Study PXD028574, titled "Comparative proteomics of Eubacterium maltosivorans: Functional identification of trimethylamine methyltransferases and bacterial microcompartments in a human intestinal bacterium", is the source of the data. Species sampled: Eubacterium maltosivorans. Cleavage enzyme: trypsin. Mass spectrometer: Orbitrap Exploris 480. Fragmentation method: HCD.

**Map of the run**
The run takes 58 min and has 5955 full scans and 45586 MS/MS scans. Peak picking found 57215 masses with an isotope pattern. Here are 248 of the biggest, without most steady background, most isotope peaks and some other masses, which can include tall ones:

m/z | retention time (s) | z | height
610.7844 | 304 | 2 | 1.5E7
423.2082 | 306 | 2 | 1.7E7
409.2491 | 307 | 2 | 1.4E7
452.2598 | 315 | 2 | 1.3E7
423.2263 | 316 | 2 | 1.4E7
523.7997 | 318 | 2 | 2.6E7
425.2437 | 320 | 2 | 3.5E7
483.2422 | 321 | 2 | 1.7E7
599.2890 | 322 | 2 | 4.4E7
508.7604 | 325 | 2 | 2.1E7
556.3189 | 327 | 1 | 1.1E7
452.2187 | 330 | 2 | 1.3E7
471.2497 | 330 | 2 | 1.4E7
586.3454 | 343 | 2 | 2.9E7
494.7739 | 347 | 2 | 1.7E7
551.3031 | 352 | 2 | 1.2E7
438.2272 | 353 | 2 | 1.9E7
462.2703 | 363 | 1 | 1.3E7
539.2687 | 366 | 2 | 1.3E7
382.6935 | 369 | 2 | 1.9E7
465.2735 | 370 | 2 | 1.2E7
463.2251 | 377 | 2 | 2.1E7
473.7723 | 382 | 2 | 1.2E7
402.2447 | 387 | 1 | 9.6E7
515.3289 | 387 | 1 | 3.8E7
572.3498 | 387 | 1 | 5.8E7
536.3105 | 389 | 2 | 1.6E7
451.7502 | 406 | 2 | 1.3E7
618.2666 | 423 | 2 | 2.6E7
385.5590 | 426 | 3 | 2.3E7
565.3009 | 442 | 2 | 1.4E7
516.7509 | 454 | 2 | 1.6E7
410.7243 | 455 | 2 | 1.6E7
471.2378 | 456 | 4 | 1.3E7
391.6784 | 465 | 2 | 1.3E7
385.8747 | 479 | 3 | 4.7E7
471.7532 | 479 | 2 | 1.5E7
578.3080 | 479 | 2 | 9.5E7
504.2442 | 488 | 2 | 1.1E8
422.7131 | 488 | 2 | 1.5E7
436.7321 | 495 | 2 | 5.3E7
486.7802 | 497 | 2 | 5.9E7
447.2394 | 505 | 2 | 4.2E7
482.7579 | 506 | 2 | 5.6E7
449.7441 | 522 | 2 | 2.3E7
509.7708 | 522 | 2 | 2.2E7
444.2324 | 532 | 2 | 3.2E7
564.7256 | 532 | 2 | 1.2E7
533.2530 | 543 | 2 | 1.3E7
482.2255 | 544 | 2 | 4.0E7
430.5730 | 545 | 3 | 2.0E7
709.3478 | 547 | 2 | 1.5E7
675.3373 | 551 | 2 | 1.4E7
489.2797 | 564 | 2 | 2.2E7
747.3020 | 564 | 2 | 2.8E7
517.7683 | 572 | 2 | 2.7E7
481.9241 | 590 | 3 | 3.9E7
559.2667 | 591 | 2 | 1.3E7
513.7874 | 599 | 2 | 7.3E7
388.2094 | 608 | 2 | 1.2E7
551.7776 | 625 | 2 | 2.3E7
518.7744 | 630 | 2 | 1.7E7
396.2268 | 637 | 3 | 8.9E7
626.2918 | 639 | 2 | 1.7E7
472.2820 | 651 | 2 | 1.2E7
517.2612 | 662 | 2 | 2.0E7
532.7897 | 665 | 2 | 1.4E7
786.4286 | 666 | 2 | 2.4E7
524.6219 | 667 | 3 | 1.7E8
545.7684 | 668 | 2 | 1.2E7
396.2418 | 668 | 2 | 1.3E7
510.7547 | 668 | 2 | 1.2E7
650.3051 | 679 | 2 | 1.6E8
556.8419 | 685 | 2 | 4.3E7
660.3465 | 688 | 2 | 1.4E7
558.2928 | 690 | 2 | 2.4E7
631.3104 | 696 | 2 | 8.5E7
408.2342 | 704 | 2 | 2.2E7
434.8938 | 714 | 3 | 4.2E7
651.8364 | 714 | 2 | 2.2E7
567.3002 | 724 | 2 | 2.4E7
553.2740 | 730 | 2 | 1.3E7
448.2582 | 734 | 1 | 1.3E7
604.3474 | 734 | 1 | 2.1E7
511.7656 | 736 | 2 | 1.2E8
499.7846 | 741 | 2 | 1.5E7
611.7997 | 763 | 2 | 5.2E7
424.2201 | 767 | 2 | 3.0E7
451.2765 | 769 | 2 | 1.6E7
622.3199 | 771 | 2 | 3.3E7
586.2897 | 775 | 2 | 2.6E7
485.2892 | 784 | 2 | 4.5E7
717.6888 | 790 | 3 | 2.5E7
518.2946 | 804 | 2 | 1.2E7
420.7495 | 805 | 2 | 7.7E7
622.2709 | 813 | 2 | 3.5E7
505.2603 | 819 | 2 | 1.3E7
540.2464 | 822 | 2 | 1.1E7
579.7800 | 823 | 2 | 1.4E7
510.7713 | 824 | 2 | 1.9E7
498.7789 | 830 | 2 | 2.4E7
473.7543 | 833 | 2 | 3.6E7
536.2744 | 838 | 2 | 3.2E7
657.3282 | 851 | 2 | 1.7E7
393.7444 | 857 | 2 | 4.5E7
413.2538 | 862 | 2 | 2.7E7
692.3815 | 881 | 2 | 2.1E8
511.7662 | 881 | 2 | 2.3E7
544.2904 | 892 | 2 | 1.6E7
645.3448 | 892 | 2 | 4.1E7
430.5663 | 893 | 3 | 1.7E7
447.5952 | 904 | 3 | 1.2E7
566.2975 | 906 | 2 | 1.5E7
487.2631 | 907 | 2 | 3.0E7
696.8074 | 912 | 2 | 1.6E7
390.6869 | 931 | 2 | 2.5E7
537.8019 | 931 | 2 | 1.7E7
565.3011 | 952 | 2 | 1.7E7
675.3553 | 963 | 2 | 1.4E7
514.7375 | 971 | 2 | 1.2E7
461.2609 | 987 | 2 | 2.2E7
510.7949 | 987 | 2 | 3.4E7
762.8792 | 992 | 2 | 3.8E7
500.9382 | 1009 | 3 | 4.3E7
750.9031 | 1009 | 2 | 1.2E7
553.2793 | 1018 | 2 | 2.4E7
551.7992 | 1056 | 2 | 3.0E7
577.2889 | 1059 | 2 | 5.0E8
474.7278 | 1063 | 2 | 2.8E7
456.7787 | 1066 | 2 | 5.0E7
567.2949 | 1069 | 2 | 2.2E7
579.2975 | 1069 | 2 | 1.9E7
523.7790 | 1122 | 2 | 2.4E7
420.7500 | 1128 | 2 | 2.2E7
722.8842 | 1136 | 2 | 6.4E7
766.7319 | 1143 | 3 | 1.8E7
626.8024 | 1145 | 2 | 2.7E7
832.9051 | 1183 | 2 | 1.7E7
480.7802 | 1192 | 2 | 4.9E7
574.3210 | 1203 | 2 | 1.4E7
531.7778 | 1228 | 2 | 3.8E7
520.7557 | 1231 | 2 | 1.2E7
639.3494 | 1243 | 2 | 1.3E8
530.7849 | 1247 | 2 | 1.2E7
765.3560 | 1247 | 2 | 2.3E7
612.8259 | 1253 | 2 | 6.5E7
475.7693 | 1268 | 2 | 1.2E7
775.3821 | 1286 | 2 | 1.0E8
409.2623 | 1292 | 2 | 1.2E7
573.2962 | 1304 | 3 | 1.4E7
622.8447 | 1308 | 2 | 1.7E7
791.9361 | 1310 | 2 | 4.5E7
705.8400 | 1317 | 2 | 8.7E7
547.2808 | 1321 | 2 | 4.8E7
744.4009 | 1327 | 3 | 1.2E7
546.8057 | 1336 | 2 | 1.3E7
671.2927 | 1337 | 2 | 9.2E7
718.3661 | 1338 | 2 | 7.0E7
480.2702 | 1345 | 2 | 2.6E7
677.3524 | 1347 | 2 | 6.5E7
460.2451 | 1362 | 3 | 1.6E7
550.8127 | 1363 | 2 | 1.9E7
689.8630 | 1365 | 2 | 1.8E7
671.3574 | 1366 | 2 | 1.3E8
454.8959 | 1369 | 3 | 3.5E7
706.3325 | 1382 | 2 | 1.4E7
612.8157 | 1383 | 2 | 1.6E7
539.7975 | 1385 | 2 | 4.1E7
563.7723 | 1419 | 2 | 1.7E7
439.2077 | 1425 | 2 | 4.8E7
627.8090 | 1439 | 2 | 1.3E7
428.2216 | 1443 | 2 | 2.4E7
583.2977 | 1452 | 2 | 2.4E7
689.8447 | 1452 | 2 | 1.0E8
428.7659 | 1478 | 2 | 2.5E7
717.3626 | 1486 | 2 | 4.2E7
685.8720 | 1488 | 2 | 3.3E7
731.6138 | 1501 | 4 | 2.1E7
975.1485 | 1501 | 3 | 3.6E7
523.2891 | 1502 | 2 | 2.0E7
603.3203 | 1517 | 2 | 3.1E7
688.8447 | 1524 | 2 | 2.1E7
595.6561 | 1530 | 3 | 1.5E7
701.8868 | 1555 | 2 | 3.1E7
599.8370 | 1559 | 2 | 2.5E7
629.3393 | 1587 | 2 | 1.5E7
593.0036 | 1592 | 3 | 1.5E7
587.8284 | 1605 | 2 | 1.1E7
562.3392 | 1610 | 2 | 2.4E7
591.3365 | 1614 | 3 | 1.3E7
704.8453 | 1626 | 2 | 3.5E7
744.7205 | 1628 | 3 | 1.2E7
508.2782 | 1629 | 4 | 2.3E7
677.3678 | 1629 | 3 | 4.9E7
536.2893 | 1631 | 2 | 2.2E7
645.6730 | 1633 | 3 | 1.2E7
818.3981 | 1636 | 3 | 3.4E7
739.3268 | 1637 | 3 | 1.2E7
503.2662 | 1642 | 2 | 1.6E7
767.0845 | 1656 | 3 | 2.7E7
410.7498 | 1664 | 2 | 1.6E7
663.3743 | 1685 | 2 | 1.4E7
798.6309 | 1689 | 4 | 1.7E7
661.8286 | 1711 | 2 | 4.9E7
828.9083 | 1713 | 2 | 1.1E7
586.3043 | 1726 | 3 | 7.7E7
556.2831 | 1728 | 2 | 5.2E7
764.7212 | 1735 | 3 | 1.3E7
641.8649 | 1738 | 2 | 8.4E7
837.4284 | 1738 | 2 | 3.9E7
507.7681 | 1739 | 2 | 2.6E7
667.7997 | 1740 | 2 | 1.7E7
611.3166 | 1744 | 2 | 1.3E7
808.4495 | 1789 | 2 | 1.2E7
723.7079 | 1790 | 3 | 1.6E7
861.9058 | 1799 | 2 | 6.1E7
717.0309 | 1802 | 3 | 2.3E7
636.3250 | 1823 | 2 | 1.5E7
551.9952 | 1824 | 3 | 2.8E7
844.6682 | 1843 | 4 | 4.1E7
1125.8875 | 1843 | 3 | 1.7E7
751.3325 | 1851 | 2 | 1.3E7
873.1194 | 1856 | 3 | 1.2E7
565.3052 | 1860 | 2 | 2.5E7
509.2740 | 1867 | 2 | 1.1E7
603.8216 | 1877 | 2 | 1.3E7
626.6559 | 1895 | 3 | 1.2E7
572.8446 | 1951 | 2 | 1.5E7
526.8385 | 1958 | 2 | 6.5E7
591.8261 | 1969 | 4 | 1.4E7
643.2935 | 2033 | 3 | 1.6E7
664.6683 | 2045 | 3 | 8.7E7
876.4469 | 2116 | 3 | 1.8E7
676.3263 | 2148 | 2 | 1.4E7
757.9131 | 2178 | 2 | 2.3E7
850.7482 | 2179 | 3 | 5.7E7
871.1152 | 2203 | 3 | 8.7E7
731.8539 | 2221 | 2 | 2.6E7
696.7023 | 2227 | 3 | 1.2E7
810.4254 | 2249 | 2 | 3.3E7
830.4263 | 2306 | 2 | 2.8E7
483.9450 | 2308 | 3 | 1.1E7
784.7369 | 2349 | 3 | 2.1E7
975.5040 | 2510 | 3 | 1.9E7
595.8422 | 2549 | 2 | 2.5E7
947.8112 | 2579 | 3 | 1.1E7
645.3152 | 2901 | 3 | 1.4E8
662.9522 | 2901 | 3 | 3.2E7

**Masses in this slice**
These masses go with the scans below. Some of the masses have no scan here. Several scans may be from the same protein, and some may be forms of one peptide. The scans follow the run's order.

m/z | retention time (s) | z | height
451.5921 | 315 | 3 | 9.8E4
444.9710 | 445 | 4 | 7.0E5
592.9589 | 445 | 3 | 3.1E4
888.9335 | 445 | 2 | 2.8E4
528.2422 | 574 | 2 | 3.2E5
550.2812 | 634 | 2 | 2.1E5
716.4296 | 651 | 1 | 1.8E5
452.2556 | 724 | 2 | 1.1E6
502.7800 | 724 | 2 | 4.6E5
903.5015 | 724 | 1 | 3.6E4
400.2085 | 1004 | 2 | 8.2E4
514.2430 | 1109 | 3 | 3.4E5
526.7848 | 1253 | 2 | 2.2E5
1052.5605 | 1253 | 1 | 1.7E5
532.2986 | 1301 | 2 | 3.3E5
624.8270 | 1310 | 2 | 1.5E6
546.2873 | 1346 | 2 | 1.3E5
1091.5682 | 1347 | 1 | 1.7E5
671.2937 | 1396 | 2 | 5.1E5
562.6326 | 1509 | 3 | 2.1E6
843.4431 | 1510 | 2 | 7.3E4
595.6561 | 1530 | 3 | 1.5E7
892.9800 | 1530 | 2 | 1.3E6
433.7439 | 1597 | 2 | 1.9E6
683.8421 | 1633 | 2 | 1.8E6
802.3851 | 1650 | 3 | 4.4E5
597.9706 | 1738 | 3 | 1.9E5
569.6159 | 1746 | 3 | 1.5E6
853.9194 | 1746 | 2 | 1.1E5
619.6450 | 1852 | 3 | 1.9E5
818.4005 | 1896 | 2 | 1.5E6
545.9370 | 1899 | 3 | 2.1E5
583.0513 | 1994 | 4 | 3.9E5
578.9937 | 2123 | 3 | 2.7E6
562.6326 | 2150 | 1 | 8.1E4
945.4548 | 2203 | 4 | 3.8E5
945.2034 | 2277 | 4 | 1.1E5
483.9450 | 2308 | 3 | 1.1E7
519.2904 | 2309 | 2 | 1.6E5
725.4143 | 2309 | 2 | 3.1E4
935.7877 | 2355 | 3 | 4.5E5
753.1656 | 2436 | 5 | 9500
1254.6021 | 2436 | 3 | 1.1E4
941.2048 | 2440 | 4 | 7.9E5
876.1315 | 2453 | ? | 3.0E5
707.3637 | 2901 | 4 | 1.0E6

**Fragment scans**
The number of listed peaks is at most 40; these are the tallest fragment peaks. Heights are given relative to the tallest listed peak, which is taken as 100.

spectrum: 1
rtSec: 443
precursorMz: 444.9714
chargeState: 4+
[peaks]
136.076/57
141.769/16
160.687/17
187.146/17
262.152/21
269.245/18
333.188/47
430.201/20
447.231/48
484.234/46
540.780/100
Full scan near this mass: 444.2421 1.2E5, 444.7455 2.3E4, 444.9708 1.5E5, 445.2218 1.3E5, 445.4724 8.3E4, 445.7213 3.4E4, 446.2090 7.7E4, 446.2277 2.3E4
Peaks accounted for: 262.15 (y2+), 333.19 (y3+), 447.23 (y4+), 540.78 (b10++), 430.20 (y4-NH3+), 187.15 (a2+), 136.08 (immonium Y)
ID: LTEGRVHATDYSNASR
Est. probability: 90%
Source protein: Glycerol kinase (glpK, A0A4P9C9B7)

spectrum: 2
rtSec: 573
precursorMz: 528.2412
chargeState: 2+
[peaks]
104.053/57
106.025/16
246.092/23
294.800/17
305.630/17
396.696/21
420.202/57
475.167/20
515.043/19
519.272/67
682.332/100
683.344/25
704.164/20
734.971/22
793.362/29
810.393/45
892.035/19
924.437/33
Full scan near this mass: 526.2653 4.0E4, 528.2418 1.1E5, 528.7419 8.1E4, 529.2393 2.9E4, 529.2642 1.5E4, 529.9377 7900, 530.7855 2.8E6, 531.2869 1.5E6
Peaks accounted for: 420.20 (y3+), 519.27 (y4+), 682.33 (y5+), 810.39 (y6+), 924.44 (y7+), 246.09 (b2+), 793.36 (y6-NH3+), 104.05 (immonium M)
ID: MNQYVAC[+71.0371]R
Est. probability: 70%
Other contenders: another sequence or form (prob. 30%)
Source protein: Adenosylcobinamide kinase (CPZ25_016845, A0A4P9CDG1), if the peptide is right

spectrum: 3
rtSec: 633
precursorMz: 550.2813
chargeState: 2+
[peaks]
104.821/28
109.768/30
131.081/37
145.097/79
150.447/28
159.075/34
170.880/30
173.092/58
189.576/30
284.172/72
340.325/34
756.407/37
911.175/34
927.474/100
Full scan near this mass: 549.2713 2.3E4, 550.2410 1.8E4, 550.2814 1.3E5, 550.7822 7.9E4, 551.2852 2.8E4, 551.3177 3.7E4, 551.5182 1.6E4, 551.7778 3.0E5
Peaks accounted for: 284.17 (y2+), 756.41 (y6+), 927.47 (y8+), 173.09 (b2+), 145.10 (a2+), 131.08 (int. TG-CO), 159.08 (int. TG)
ID: ATGNMDIIHK
Est. probability: 90%
Source protein: Histidine biosynthesis bifunctional protein HisIE (hisI, A0A4P9C985)

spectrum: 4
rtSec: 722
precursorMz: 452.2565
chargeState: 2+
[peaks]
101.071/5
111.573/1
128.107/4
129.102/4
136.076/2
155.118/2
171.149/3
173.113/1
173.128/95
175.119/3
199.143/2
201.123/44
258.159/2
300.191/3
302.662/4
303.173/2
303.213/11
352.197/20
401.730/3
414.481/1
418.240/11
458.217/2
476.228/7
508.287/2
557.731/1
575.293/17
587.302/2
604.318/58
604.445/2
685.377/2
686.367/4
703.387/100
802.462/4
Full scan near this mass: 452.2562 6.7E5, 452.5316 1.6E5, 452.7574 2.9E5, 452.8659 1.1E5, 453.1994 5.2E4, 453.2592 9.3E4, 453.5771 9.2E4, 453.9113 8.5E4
Peaks accounted for: 303.21 (y2+), 418.24 (y3+), 604.32 (y4+), 302.66 (y4++), 703.39 (y5+), 352.20 (y5++), 802.46 (y6+), 401.73 (y6++), 201.12 (b2+), 300.19 (b3+), 129.10 (y1-H2O+), 685.38 (y5-H2O+), 686.37 (y5-NH3+), 173.13 (a2+), 171.15 (int. VV-CO), 199.14 (int. VV), 458.22 (int. WDR)
ID: TVVWDRK
Est. probability: 99%
Source protein: Glycerol kinase (glpK, A0A4P9C9B7)

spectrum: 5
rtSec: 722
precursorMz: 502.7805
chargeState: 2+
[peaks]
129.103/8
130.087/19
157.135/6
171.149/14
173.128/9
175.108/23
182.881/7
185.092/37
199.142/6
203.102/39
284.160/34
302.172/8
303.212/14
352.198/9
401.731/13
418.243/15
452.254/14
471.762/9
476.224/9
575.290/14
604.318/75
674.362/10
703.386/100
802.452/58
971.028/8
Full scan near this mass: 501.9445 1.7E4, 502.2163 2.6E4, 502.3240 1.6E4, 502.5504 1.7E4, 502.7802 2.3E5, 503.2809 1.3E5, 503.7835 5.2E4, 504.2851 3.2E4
Compared with scan 4, the neutral mass is about 101.05 Da heavier. The two peak together, so the shorter may have broken off the longer in the ion source. The peaks in common include that scan's y2+, y3+, y4+, y5+, y5++, y6+ and y6++. Shifted by that mass: scan 4's b2+ to 302.17 (b3+ here).
Peaks accounted for: 303.21 (y2+), 418.24 (y3+), 604.32 (y4+), 703.39 (y5+), 352.20 (y5++), 802.45 (y6+), 401.73 (y6++), 452.25 (y7++), 203.10 (b2+), 302.17 (b3+), 129.10 (y1-H2O+), 130.09 (y1-NH3+), 185.09 (b2-H2O+), 284.16 (b3-H2O+), 175.11 (a2+), 171.15 (int. VV-CO), 199.14 (int. VV)
ID: TTVVWDRK
Est. probability: 99%
Source protein: Glycerol kinase (glpK, A0A4P9C9B7)

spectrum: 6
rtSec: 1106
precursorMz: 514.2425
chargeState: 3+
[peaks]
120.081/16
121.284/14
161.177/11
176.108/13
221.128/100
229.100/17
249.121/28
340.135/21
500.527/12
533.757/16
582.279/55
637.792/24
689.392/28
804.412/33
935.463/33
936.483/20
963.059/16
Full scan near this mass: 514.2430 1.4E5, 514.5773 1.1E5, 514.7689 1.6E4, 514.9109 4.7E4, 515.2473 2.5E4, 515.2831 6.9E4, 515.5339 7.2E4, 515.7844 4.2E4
Peaks accounted for: 689.39 (y6+), 804.41 (y7+), 935.46 (y8+), 533.76 (y9++), 582.28 (y10++), 249.12 (b2+), 637.79 (y11-H2O++), 221.13 (a2+), 229.10 (int. PM), 120.08 (immonium F)
ID: TFEPMMDSEVRAK
Est. probability: 99%
Source protein: Glycerol kinase (glpK, A0A4P9C9B7)

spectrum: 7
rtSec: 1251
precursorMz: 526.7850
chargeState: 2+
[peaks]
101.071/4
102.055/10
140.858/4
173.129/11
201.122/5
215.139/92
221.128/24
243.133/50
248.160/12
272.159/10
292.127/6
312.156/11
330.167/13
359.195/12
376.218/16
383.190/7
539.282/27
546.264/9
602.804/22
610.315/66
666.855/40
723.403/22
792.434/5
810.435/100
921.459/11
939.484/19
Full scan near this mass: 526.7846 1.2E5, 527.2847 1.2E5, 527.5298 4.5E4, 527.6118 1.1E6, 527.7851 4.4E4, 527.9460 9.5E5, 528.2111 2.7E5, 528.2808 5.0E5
Peaks accounted for: 248.16 (y2+), 376.22 (y3+), 539.28 (y4+), 610.32 (y5+), 723.40 (y6+), 810.44 (y7+), 939.48 (y8+), 243.13 (b2+), 330.17 (b3+), 359.20 (y3-NH3+), 921.46 (y8-H2O+), 312.16 (b3-H2O+), 215.14 (a2+), 173.13 (int. SL-CO), 201.12 (int. SL), 272.16 (int. SLA), 292.13 (int. YQ), 101.07 (immonium Q), 102.06 (immonium E)
ID: LESLAYQTK
Est. probability: 99%
Source protein: Glycerol kinase (glpK, A0A4P9C9B7)

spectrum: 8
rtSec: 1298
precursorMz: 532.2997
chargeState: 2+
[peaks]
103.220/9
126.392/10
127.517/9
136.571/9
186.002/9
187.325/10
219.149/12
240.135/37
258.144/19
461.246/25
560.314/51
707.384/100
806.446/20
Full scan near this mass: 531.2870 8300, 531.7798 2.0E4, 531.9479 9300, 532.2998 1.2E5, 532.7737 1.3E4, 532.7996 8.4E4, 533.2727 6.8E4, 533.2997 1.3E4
Peaks accounted for: 461.25 (y5+), 560.31 (y6+), 707.38 (y7+), 806.45 (y8+), 258.14 (b3+), 240.14 (b3-H2O+)
ID: GSLVFVTGGAR
Est. probability: 90%
Source protein: Adenosylcobinamide kinase (CPZ25_016845, A0A4P9CDG1)

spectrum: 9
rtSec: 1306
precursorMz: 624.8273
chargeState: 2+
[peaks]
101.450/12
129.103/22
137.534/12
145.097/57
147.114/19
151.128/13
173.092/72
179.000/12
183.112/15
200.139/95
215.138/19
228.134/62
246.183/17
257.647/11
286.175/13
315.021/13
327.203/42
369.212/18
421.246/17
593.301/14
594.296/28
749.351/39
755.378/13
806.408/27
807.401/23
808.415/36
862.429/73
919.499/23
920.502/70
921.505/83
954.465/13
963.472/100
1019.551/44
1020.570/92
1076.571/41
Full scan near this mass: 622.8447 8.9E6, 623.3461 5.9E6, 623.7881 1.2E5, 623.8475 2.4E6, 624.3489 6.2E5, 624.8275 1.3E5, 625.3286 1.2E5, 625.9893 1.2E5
Peaks accounted for: 147.11 (y1+), 246.18 (y2+), 749.35 (y6+), 862.43 (y7+), 963.47 (y8+), 1076.57 (y9+), 173.09 (b2+), 286.18 (b3+), 129.10 (y1-H2O+), 369.21 (b4-H2O+), 145.10 (a2+)
ID: TALTLDDC[+71.0371]VVK
Est. probability: 70%
Other contenders: another sequence or form (prob. 30%)
Source protein: Phosphoenolpyruvate hydrolase family protein (CPZ25_011260, A0A4P9C8R2), if the peptide is right

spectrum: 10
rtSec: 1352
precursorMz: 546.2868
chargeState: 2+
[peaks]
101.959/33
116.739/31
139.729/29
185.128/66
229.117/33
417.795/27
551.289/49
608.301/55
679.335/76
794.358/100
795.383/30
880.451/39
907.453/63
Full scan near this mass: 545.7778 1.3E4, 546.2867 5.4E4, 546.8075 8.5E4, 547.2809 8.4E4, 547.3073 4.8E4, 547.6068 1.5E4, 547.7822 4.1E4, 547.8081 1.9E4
Peaks accounted for: 551.29 (y5+), 608.30 (y6+), 679.34 (y7+), 794.36 (y8+), 907.45 (y9+), 185.13 (b2+), 229.12 (int. LD)
ID: LALDAGTTSSR
Est. probability: 99%
Source protein: Glycerol kinase (glpK, A0A4P9C9B7)

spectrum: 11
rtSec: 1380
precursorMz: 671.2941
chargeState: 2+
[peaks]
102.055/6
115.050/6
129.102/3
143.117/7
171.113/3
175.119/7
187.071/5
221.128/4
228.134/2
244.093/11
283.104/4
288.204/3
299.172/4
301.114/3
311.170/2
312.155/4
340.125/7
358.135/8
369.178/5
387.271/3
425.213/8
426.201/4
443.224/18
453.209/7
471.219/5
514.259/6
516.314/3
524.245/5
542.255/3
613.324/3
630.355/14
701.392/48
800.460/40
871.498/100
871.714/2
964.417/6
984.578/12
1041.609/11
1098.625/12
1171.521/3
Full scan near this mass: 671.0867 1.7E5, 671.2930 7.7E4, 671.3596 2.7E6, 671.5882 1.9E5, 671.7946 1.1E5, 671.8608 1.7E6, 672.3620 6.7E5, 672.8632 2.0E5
Peaks accounted for: 175.12 (y1+), 964.42 (y8+), 221.13 (a2+), 102.06 (immonium E)
ID: TFEPMMDSEVR
Est. probability: 60%
Other contenders: another sequence or form (prob. 40%)
Source protein: Glycerol kinase (glpK, A0A4P9C9B7), if the peptide is right
Looks chimeric with: GGEGGIAVANEVIR, charge 2, m/z 671.36; its peaks: 115.05 (b2+), 244.09 (b3+), 288.20 (y2+), 301.11 (b4+), 358.14 (b5+), 387.27 (y3+), 471.22 (b6+), 516.31 (y4+), 542.26 (b7+), 630.36 (y5+), 701.39 (y6+), 800.46 (y7+), 871.50 (y8+), 984.58 (y9+), 1041.61 (y10+), 1098.63 (y11+)

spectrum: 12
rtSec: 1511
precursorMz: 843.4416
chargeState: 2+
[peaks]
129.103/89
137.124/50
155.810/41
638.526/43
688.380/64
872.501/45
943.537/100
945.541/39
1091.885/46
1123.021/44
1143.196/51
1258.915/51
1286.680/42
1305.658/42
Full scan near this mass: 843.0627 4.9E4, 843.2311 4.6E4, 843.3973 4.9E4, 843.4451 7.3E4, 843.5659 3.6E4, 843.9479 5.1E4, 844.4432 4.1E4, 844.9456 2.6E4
Peaks accounted for: 688.38 (y6+), 872.50 (y8+), 943.54 (y9+), 1286.68 (y12+), 129.10 (a2+)
ID: VGATADDIAAIGITNQR
Est. probability: 90%
Source protein: Glycerol kinase (glpK, A0A4P9C9B7)

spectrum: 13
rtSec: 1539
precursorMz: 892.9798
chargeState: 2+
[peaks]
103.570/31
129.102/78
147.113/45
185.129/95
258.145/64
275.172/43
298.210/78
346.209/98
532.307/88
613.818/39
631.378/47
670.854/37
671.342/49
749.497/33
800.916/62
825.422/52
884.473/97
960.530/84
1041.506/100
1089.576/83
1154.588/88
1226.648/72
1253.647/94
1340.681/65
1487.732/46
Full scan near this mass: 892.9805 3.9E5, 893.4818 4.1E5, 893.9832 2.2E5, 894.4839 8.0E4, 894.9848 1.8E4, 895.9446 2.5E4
Peaks accounted for: 147.11 (y1+), 275.17 (y2+), 346.21 (y3+), 532.31 (y5+), 631.38 (y6+), 960.53 (y9+), 1089.58 (y10+), 1226.65 (y11+), 613.82 (y11++), 1487.73 (y13+), 800.92 (y14++), 185.13 (b2+), 298.21 (b3+), 825.42 (b7+), 1041.51 (b9+), 1154.59 (b10+), 1253.65 (b11+), 1340.68 (b12+), 670.85 (b12++), 129.10 (y1-H2O+), 258.15 (y2-NH3+), 884.47 (parent-NH3++)
ID: AILFNHESEIVSVAQK
Est. probability: 99%
Source protein: Glycerol kinase (glpK, A0A4P9C9B7)

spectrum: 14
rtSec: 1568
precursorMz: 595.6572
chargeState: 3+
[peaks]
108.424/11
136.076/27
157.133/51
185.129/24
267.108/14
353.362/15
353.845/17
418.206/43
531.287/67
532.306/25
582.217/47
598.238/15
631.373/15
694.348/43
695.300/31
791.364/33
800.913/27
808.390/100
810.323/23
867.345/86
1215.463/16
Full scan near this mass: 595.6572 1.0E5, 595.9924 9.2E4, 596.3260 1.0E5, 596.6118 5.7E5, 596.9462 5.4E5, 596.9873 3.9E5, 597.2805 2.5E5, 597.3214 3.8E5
Same neutral mass as scan 13, in a different charge state and at about the same time. The peaks in common include scan 13's b2+, y5+, y6+ and y14++.
Peaks accounted for: 532.31 (y5+), 631.37 (y6+), 800.91 (y14++), 185.13 (b2+), 808.39 (b7-NH3+), 157.13 (a2+)
ID: AILFNHESEIVSVAQK
Est. probability: 60%
Other contenders: another sequence or form (prob. 40%)
Source protein: Glycerol kinase (glpK, A0A4P9C9B7), if the peptide is right
Looks chimeric with: HEEADLDGLNYLENR, charge 3, m/z 596.61; its peaks: 267.11 (b2+), 418.21 (y3+), 531.29 (y4+), 582.22 (b5+), 694.35 (y5+), 695.30 (b6+), 810.32 (b7+), 867.35 (b8+)

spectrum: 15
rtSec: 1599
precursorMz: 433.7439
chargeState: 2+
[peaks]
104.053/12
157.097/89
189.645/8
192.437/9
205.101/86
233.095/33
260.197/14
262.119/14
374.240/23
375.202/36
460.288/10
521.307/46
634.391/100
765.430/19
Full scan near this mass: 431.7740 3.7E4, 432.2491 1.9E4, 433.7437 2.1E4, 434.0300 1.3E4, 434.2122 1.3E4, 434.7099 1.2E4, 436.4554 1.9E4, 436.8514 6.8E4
Peaks accounted for: 260.20 (y2+), 374.24 (y3+), 521.31 (y4+), 634.39 (y5+), 765.43 (y6+), 233.10 (b2+), 205.10 (a2+), 262.12 (int. FN), 375.20 (int. LFN), 104.05 (immonium M)
ID: TMLFNIK
Est. probability: 99%
Source protein: Glycerol kinase (glpK, A0A4P9C9B7)

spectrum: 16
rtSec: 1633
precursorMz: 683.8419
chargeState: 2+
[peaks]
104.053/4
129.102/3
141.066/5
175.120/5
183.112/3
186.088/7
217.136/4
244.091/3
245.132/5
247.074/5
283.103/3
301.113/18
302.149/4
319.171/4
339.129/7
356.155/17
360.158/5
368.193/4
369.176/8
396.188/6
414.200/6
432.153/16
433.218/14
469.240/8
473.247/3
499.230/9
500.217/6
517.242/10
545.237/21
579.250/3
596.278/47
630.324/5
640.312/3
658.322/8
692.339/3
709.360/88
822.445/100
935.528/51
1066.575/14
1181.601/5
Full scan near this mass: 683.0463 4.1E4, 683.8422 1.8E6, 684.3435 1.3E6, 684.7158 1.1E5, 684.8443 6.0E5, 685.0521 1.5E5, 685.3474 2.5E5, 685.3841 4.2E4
Peaks accounted for: 175.12 (y1+), 319.17 (y3+), 433.22 (y4+), 596.28 (y5+), 709.36 (y6+), 822.45 (y7+), 935.53 (y8+), 1066.58 (y9+), 1181.60 (y10+), 186.09 (b3+), 301.11 (b4+), 432.15 (b5+), 545.24 (b6+), 658.32 (b7+), 579.25 (y5-NH3+), 692.34 (y6-NH3+), 283.10 (b4-H2O+), 640.31 (b7-H2O+), 517.24 (a6+), 630.32 (a7+), 217.14 (int. ML-CO), 244.09 (int. GAD), 245.13 (int. ML), 247.07 (int. DM), 360.16 (int. DML), 104.05 (immonium M)
ID: GGADMLIIYNSGR
Est. probability: 99%
Source protein: Phosphoenolpyruvate hydrolase family protein (CPZ25_011260, A0A4P9C8R2)

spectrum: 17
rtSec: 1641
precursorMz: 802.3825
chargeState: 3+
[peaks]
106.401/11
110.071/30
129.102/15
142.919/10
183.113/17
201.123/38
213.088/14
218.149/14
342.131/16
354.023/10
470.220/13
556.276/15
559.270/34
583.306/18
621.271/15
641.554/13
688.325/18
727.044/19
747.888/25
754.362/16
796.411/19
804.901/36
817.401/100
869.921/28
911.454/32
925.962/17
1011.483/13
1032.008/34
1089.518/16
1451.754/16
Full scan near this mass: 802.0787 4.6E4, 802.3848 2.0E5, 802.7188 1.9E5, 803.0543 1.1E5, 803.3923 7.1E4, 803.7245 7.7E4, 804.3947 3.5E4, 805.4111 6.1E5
Peaks accounted for: 218.15 (y2+), 559.27 (y5+), 688.33 (y6+), 754.36 (y14++), 925.96 (y17++), 1032.01 (y19++), 129.10 (y1-H2O+), 201.12 (a2+), 342.13 (int. PED), 556.28 (int. PDIMV), 110.07 (immonium H)
ID: EVNPDIMVIC[+71.0371]HGGPIAEPEDAK
Est. probability: 35%
Other contenders: another sequence or form (prob. 65%)
Source protein: Phosphoenolpyruvate hydrolase family protein (CPZ25_011260, A0A4P9C8R2), if the peptide is right

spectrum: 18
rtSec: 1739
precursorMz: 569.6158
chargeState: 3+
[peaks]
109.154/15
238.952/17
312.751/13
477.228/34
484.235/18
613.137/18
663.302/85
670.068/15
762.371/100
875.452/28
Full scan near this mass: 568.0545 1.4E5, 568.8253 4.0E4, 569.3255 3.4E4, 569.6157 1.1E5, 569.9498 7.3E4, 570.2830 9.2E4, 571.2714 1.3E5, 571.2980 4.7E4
Peaks accounted for: 477.23 (y3+), 663.30 (y4+), 762.37 (y5+), 875.45 (y6+), 484.24 (b5+)
ID: TGEPVYNAIVWQC[+71.0371]R
Est. probability: 40%
Other contenders: another sequence or form (prob. 60%)
Source protein: Glycerol kinase (glpK, A0A4P9C9B7), if the peptide is right

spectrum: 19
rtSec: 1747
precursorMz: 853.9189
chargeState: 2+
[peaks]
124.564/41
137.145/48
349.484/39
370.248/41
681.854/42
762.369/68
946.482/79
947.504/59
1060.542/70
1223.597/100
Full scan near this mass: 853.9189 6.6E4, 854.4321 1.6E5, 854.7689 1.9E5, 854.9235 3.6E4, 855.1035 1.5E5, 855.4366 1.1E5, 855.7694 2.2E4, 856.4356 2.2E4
Peaks accounted for: 762.37 (y5+), 946.48 (y7+), 1060.54 (y8+), 1223.60 (y9+)
ID: TGEPVYNAIVWQC[+71.0371]R
Est. probability: 35%
Other contenders: another sequence or form (prob. 65%)
Source protein: Glycerol kinase (glpK, A0A4P9C9B7), if the peptide is right

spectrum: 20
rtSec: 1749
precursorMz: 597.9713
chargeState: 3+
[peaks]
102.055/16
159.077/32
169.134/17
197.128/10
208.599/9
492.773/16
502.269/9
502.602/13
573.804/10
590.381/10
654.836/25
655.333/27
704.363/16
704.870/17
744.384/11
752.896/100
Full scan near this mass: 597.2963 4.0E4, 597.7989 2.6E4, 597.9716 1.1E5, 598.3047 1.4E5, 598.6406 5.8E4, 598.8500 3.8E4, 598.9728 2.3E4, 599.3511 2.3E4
Peaks accounted for: 654.84 (y10++), 704.36 (y11++), 752.90 (y12++), 502.27 (y12+++), 159.08 (b2+), 744.38 (y12-NH3++), 169.13 (int. PV-CO), 197.13 (int. PV), 102.06 (immonium E), 502.60 (y12+++ iso1), 655.33 (y10++ iso1), 704.87 (y11++ iso1)
ID: TGEPVYNAIVWQCRR
Est. probability: 90%
Source protein: Glycerol kinase (glpK, A0A4P9C9B7)

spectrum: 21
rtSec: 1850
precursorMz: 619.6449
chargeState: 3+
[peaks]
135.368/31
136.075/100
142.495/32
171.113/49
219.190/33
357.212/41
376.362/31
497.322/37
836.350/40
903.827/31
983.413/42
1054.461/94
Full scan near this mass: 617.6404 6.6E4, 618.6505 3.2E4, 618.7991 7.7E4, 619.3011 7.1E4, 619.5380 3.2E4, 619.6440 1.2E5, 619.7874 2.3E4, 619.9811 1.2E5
Peaks accounted for: 836.35 (y7+), 983.41 (y8+), 1054.46 (y9+), 171.11 (b2+), 357.21 (int. IATA), 136.08 (immonium Y)
ID: VAYIATAIAFDDGMKDR
Est. probability: 90%
Source protein: Adenosylcobinamide kinase (CPZ25_016845, A0A4P9CDG1)

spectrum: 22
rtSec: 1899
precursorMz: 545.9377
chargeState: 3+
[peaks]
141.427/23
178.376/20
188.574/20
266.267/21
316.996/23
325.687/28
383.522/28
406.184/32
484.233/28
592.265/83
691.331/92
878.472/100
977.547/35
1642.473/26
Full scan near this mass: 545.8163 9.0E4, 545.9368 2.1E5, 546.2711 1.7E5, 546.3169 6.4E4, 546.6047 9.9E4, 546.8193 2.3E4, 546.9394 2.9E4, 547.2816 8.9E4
Peaks accounted for: 406.18 (y3+), 592.27 (y4+), 691.33 (y5+), 484.23 (b5+)
ID: TGEPVYNAIVWQCR
Est. probability: 90%
Source protein: Glycerol kinase (glpK, A0A4P9C9B7)

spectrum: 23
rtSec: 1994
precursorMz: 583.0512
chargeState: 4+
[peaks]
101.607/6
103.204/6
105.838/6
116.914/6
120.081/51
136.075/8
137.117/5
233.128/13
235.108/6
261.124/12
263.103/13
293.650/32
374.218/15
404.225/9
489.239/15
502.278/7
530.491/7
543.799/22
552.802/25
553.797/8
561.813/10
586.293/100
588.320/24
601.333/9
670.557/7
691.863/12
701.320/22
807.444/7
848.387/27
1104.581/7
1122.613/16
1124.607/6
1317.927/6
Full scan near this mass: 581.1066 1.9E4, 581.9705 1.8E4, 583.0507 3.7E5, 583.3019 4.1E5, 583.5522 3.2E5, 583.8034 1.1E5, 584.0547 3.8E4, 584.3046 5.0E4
Peaks accounted for: 374.22 (y3+), 489.24 (y4+), 586.29 (y5+), 293.65 (y5++), 701.32 (y6+), 848.39 (y7+), 807.44 (b7+), 404.23 (b7++), 1122.61 (b10+), 561.81 (b10++), 691.86 (b12++), 502.28 (b9-H2O++), 552.80 (b10-H2O++), 601.33 (b11-H2O++), 233.13 (int. PY-CO), 235.11 (int. FD-CO), 261.12 (int. PY), 263.10 (int. FD), 120.08 (immonium F), 136.08 (immonium Y)
ID: KAHELDLLTTPYVFDPDQAR
Est. probability: 90%
Source protein: Phosphoenolpyruvate hydrolase family protein (CPZ25_011260, A0A4P9C8R2)

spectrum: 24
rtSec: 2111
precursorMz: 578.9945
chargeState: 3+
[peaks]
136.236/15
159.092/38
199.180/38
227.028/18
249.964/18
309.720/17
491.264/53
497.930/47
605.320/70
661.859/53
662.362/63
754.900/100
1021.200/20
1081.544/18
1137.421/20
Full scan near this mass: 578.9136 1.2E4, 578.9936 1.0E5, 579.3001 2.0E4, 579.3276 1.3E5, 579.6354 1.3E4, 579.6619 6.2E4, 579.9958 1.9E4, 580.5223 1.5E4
Peaks accounted for: 491.26 (y8++), 605.32 (y10++), 661.86 (y11++), 754.90 (y12++), 199.18 (a2+), 159.09 (immonium W), 662.36 (y11++ iso1)
ID: LLWILDHVEGVRER
Est. probability: 90%
Source protein: Glycerol kinase (glpK, A0A4P9C9B7)

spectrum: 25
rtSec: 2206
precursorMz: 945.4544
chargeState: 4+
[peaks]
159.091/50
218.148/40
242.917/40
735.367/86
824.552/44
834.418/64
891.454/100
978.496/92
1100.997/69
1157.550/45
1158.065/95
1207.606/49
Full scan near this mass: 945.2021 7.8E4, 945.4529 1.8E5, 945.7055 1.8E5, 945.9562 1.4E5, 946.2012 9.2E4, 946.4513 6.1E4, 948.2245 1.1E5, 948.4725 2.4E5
Peaks accounted for: 218.15 (y2+), 735.37 (y7+), 891.45 (y9+), 978.50 (y10+), 1207.61 (y12+), 1101.00 (b18++), 1157.55 (b19++), 159.09 (immonium W)
ID: EFTQIYPKPGWVEHDPM[+15.9949]EIWATQSGVVSEAMAK selected as M+1
Est. probability: 45%
Other contenders: EFTQIYPKP[+15.9949]GWVEHDPMEIWATQSGVVSEAMAK selected as M+1 (prob. 5%); another sequence or form (prob. 50%)
Source protein: Glycerol kinase (glpK, A0A4P9C9B7), if the peptide is right

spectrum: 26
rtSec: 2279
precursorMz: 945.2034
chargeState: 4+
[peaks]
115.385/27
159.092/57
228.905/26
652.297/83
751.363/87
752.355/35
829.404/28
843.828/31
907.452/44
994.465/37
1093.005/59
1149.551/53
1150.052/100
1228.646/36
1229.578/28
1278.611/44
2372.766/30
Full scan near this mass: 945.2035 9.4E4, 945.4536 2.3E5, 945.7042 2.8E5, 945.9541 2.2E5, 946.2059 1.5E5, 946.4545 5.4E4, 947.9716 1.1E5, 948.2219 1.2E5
Peaks accounted for: 652.30 (y6+), 751.36 (y7+), 907.45 (y9+), 1093.01 (b18++), 1149.55 (b19++), 159.09 (immonium W), 1150.05 (b19++ iso1)
ID: EFTQIYPKPGWVEHDPMEIWATQSGVVSEAM[+15.9949]AK
Est. probability: 60%
Other contenders: another sequence or form (prob. 40%)
Source protein: Glycerol kinase (glpK, A0A4P9C9B7), if the peptide is right

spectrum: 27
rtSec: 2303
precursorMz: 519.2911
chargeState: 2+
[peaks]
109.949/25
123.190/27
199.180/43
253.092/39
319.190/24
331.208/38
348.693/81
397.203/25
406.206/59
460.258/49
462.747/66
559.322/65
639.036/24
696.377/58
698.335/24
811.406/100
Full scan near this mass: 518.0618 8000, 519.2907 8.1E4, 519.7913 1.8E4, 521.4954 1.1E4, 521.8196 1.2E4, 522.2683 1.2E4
Peaks accounted for: 331.21 (y3+), 559.32 (y5+), 696.38 (y6+), 348.69 (y6++), 811.41 (y7+), 406.21 (y7++), 462.75 (y8++), 397.20 (y7-H2O++), 199.18 (a2+), 253.09 (int. DH)
ID: ILDHVEGVR
Est. probability: 99%
Source protein: Glycerol kinase (glpK, A0A4P9C9B7)

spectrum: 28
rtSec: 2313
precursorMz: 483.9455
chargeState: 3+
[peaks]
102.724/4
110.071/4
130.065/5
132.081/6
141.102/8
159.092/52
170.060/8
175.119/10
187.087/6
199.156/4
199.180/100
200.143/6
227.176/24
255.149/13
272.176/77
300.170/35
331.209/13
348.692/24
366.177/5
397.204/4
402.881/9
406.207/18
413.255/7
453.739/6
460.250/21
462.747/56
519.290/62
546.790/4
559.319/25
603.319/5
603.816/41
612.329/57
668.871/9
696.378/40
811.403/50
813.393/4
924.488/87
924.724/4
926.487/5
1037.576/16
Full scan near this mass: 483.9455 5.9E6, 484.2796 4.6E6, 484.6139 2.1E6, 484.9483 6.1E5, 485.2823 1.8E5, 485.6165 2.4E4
Compared with scan 24, the neutral mass is about 285.15 Da lighter. Moved by the same mass, divided by the ion's charge: scan 24's y8++ to 348.69 (y6++ here), y10++ to 462.75 (y8++ here), y11++ to 519.29 (y9++ here), y12++ to 612.33 (y10++ here).
Peaks accounted for: 175.12 (y1+), 331.21 (y3+), 460.25 (y4+), 559.32 (y5+), 696.38 (y6+), 348.69 (y6++), 811.40 (y7+), 406.21 (y7++), 924.49 (y8+), 462.75 (y8++), 1037.58 (y9+), 519.29 (y9++), 612.33 (y10++), 668.87 (y11++), 227.18 (b2+), 413.26 (b3+), 397.20 (y7-H2O++), 453.74 (y8-H2O++), 603.32 (y10-H2O++), 603.82 (y10-NH3++), 199.18 (a2+), 272.18 (int. LW-CO), 300.17 (int. LW), 366.18 (int. LDH), 110.07 (immonium H), 159.09 (immonium W)
ID: LLWILDHVEGVR
Est. probability: 99%
Source protein: Glycerol kinase (glpK, A0A4P9C9B7)

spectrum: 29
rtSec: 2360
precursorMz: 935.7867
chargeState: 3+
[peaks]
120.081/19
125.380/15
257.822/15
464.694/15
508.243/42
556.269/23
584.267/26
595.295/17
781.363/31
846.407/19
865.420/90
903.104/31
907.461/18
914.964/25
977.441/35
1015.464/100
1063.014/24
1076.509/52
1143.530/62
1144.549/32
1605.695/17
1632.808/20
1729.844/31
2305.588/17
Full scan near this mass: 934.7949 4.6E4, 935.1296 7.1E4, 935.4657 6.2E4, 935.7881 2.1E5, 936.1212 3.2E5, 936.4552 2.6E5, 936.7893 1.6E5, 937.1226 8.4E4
Peaks accounted for: 595.30 (y5+), 781.36 (y6+), 1015.46 (y8+), 508.24 (y8++), 1143.53 (y10+), 1632.81 (y15+), 1729.84 (y16+), 865.42 (y16++), 914.96 (y17++), 584.27 (b6+), 846.41 (b8+), 977.44 (b9+), 1076.51 (b10+), 556.27 (a6+), 120.08 (immonium F)
ID: VPDTNGVYMVPAFTGLGAPHWDAYAR
Est. probability: 90%
Source protein: Glycerol kinase (glpK, A0A4P9C9B7)

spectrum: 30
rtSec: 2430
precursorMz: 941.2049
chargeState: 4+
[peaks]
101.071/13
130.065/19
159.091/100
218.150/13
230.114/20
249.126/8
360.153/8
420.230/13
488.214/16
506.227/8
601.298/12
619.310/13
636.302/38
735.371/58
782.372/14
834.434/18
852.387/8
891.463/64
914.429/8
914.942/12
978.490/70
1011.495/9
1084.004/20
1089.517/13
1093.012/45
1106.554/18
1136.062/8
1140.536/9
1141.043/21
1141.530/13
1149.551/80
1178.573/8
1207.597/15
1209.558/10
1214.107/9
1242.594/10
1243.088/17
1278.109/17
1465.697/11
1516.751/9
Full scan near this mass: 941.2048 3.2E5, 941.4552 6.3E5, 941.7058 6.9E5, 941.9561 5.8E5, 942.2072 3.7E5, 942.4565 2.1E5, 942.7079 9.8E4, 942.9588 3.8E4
Peaks accounted for: 218.15 (y2+), 420.23 (y4+), 636.30 (y6+), 735.37 (y7+), 834.43 (y8+), 891.46 (y9+), 978.49 (y10+), 1106.55 (y11+), 1207.60 (y12+), 506.23 (b4+), 619.31 (b5+), 782.37 (b6+), 914.43 (b15++), 1093.01 (b18++), 1149.55 (b19++), 1242.59 (b20++), 1278.11 (b21++), 1089.52 (y11-NH3+), 360.15 (b3-H2O+), 488.21 (b4-H2O+), 601.30 (b5-H2O+), 1084.00 (b18-H2O++), 1140.54 (b19-H2O++), 1141.04 (b19-NH3++), 249.13 (a2+), 230.11 (int. TQ), 101.07 (immonium Q), 159.09 (immonium W), 1243.09 (b20++ iso1)
ID: EFTQIYPKPGWVEHDPMEIWATQSGVVSEAMAK
Est. probability: 99%
Source protein: Glycerol kinase (glpK, A0A4P9C9B7)

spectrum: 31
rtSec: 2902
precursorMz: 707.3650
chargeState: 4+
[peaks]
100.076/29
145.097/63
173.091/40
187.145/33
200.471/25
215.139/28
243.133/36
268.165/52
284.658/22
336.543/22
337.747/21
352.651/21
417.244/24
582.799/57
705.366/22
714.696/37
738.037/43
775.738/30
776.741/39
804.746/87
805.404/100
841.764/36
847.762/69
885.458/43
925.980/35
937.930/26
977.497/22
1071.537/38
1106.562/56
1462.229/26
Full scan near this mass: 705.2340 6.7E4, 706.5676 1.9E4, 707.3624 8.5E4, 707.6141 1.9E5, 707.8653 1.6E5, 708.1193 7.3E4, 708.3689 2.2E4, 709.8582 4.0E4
Peaks accounted for: 705.37 (y7+), 417.24 (y8++), 582.80 (y11++), 1106.56 (y20++), 738.04 (y20+++), 775.74 (y21+++), 804.75 (y22+++), 847.76 (y23+++), 885.46 (y24+++), 173.09 (b2+), 977.50 (b9+), 215.14 (y4-NH3++), 268.17 (b3-H2O+), 145.10 (a2+), 243.13 (int. LE)
ID: ATLESLAYQTKDILDAMEKDSGVSLK
Est. probability: 90%
Source protein: Glycerol kinase (glpK, A0A4P9C9B7)

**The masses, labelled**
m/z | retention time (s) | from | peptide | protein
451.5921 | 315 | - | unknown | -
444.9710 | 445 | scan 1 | LTEGRVHATDYSNASR | glpK
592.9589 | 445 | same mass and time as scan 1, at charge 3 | LTEGRVHATDYSNASR | glpK
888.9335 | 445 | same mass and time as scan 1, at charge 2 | LTEGRVHATDYSNASR | glpK
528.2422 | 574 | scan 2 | MNQYVAC[+71.0371]R (uncertain) | Adenosylcobinamide kinase (A0A4P9CDG1), if the peptide is right
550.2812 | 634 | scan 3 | ATGNMDIIHK | hisI
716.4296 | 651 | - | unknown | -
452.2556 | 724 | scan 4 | TVVWDRK | glpK
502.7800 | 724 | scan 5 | TTVVWDRK | glpK
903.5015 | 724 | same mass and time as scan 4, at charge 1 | TVVWDRK | glpK
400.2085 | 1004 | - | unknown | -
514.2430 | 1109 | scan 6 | TFEPMMDSEVRAK | glpK
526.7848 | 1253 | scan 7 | LESLAYQTK | glpK
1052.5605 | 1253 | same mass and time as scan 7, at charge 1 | LESLAYQTK | glpK
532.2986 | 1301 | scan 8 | GSLVFVTGGAR | Adenosylcobinamide kinase (A0A4P9CDG1)
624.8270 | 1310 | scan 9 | TALTLDDC[+71.0371]VVK (uncertain) | Phosphoenolpyruvate hydrolase family protein (A0A4P9C8R2), if the peptide is right
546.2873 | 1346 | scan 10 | LALDAGTTSSR | glpK
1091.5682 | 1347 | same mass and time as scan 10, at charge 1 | LALDAGTTSSR | glpK
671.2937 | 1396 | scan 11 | TFEPMMDSEVR (uncertain) | glpK, if the peptide is right
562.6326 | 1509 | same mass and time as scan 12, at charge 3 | VGATADDIAAIGITNQR | glpK
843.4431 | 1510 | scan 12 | VGATADDIAAIGITNQR | glpK
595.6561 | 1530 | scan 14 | AILFNHESEIVSVAQK (uncertain) | glpK, if the peptide is right
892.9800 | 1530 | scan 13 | AILFNHESEIVSVAQK | glpK
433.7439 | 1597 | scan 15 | TMLFNIK | glpK
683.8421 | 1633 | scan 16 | GGADMLIIYNSGR | Phosphoenolpyruvate hydrolase family protein (A0A4P9C8R2)
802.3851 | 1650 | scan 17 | EVNPDIMVIC[+71.0371]HGGPIAEPEDAK (only a guess) | Phosphoenolpyruvate hydrolase family protein (A0A4P9C8R2), if the peptide is right
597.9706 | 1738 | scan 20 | TGEPVYNAIVWQCRR | glpK
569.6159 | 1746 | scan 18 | TGEPVYNAIVWQC[+71.0371]R (only a guess) | glpK, if the peptide is right
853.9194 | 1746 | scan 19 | TGEPVYNAIVWQC[+71.0371]R (only a guess) | glpK, if the peptide is right
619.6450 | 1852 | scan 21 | VAYIATAIAFDDGMKDR | Adenosylcobinamide kinase (A0A4P9CDG1)
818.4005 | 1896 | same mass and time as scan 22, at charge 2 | TGEPVYNAIVWQCR | glpK
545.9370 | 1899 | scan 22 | TGEPVYNAIVWQCR | glpK
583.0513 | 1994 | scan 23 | KAHELDLLTTPYVFDPDQAR | Phosphoenolpyruvate hydrolase family protein (A0A4P9C8R2)
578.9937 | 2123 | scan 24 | LLWILDHVEGVRER | glpK
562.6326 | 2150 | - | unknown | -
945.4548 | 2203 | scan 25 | EFTQIYPKPGWVEHDPM[+15.9949]EIWATQSGVVSEAMAK selected as M+1 (only a guess) | glpK, if the peptide is right
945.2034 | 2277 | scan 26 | EFTQIYPKPGWVEHDPMEIWATQSGVVSEAM[+15.9949]AK (uncertain) | glpK, if the peptide is right
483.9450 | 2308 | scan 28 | LLWILDHVEGVR | glpK
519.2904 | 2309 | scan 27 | ILDHVEGVR | glpK
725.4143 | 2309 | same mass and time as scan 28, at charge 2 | LLWILDHVEGVR | glpK
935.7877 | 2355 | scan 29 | VPDTNGVYMVPAFTGLGAPHWDAYAR | glpK
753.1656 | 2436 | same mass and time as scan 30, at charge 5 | EFTQIYPKPGWVEHDPMEIWATQSGVVSEAMAK | glpK
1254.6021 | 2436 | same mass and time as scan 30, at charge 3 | EFTQIYPKPGWVEHDPMEIWATQSGVVSEAMAK | glpK
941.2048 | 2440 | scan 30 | EFTQIYPKPGWVEHDPMEIWATQSGVVSEAMAK | glpK
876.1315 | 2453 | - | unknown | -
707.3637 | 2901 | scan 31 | ATLESLAYQTKDILDAMEKDSGVSLK | glpK

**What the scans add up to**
- Scans 1, 4, 5, 6, 7, 10, 12, 13, 15, 20, 22, 24, 27, 28, 29, 30 and 31: 17 peptides of Glycerol kinase (glpK, A0A4P9C9B7). These scans cover residues 7-83, 85-107, 142-155, 174-196, 334-359, 377-402 and 467-479 of its 498 residues. Scans 11, 14, 18, 19, 25 and 26 may belong here too.
- Scans 8 and 21: 2 peptides of Adenosylcobinamide kinase (CPZ25_016845, A0A4P9CDG1). These scans cover residues 2-12 and 30-46 of its 184 residues. Scan 2 may belong here too.
- Scans 16 and 23: 2 peptides of Phosphoenolpyruvate hydrolase family protein (CPZ25_011260, A0A4P9C8R2). These scans cover residues 40-52 and 151-170 of its 276 residues. Scans 9 and 17 may belong here too.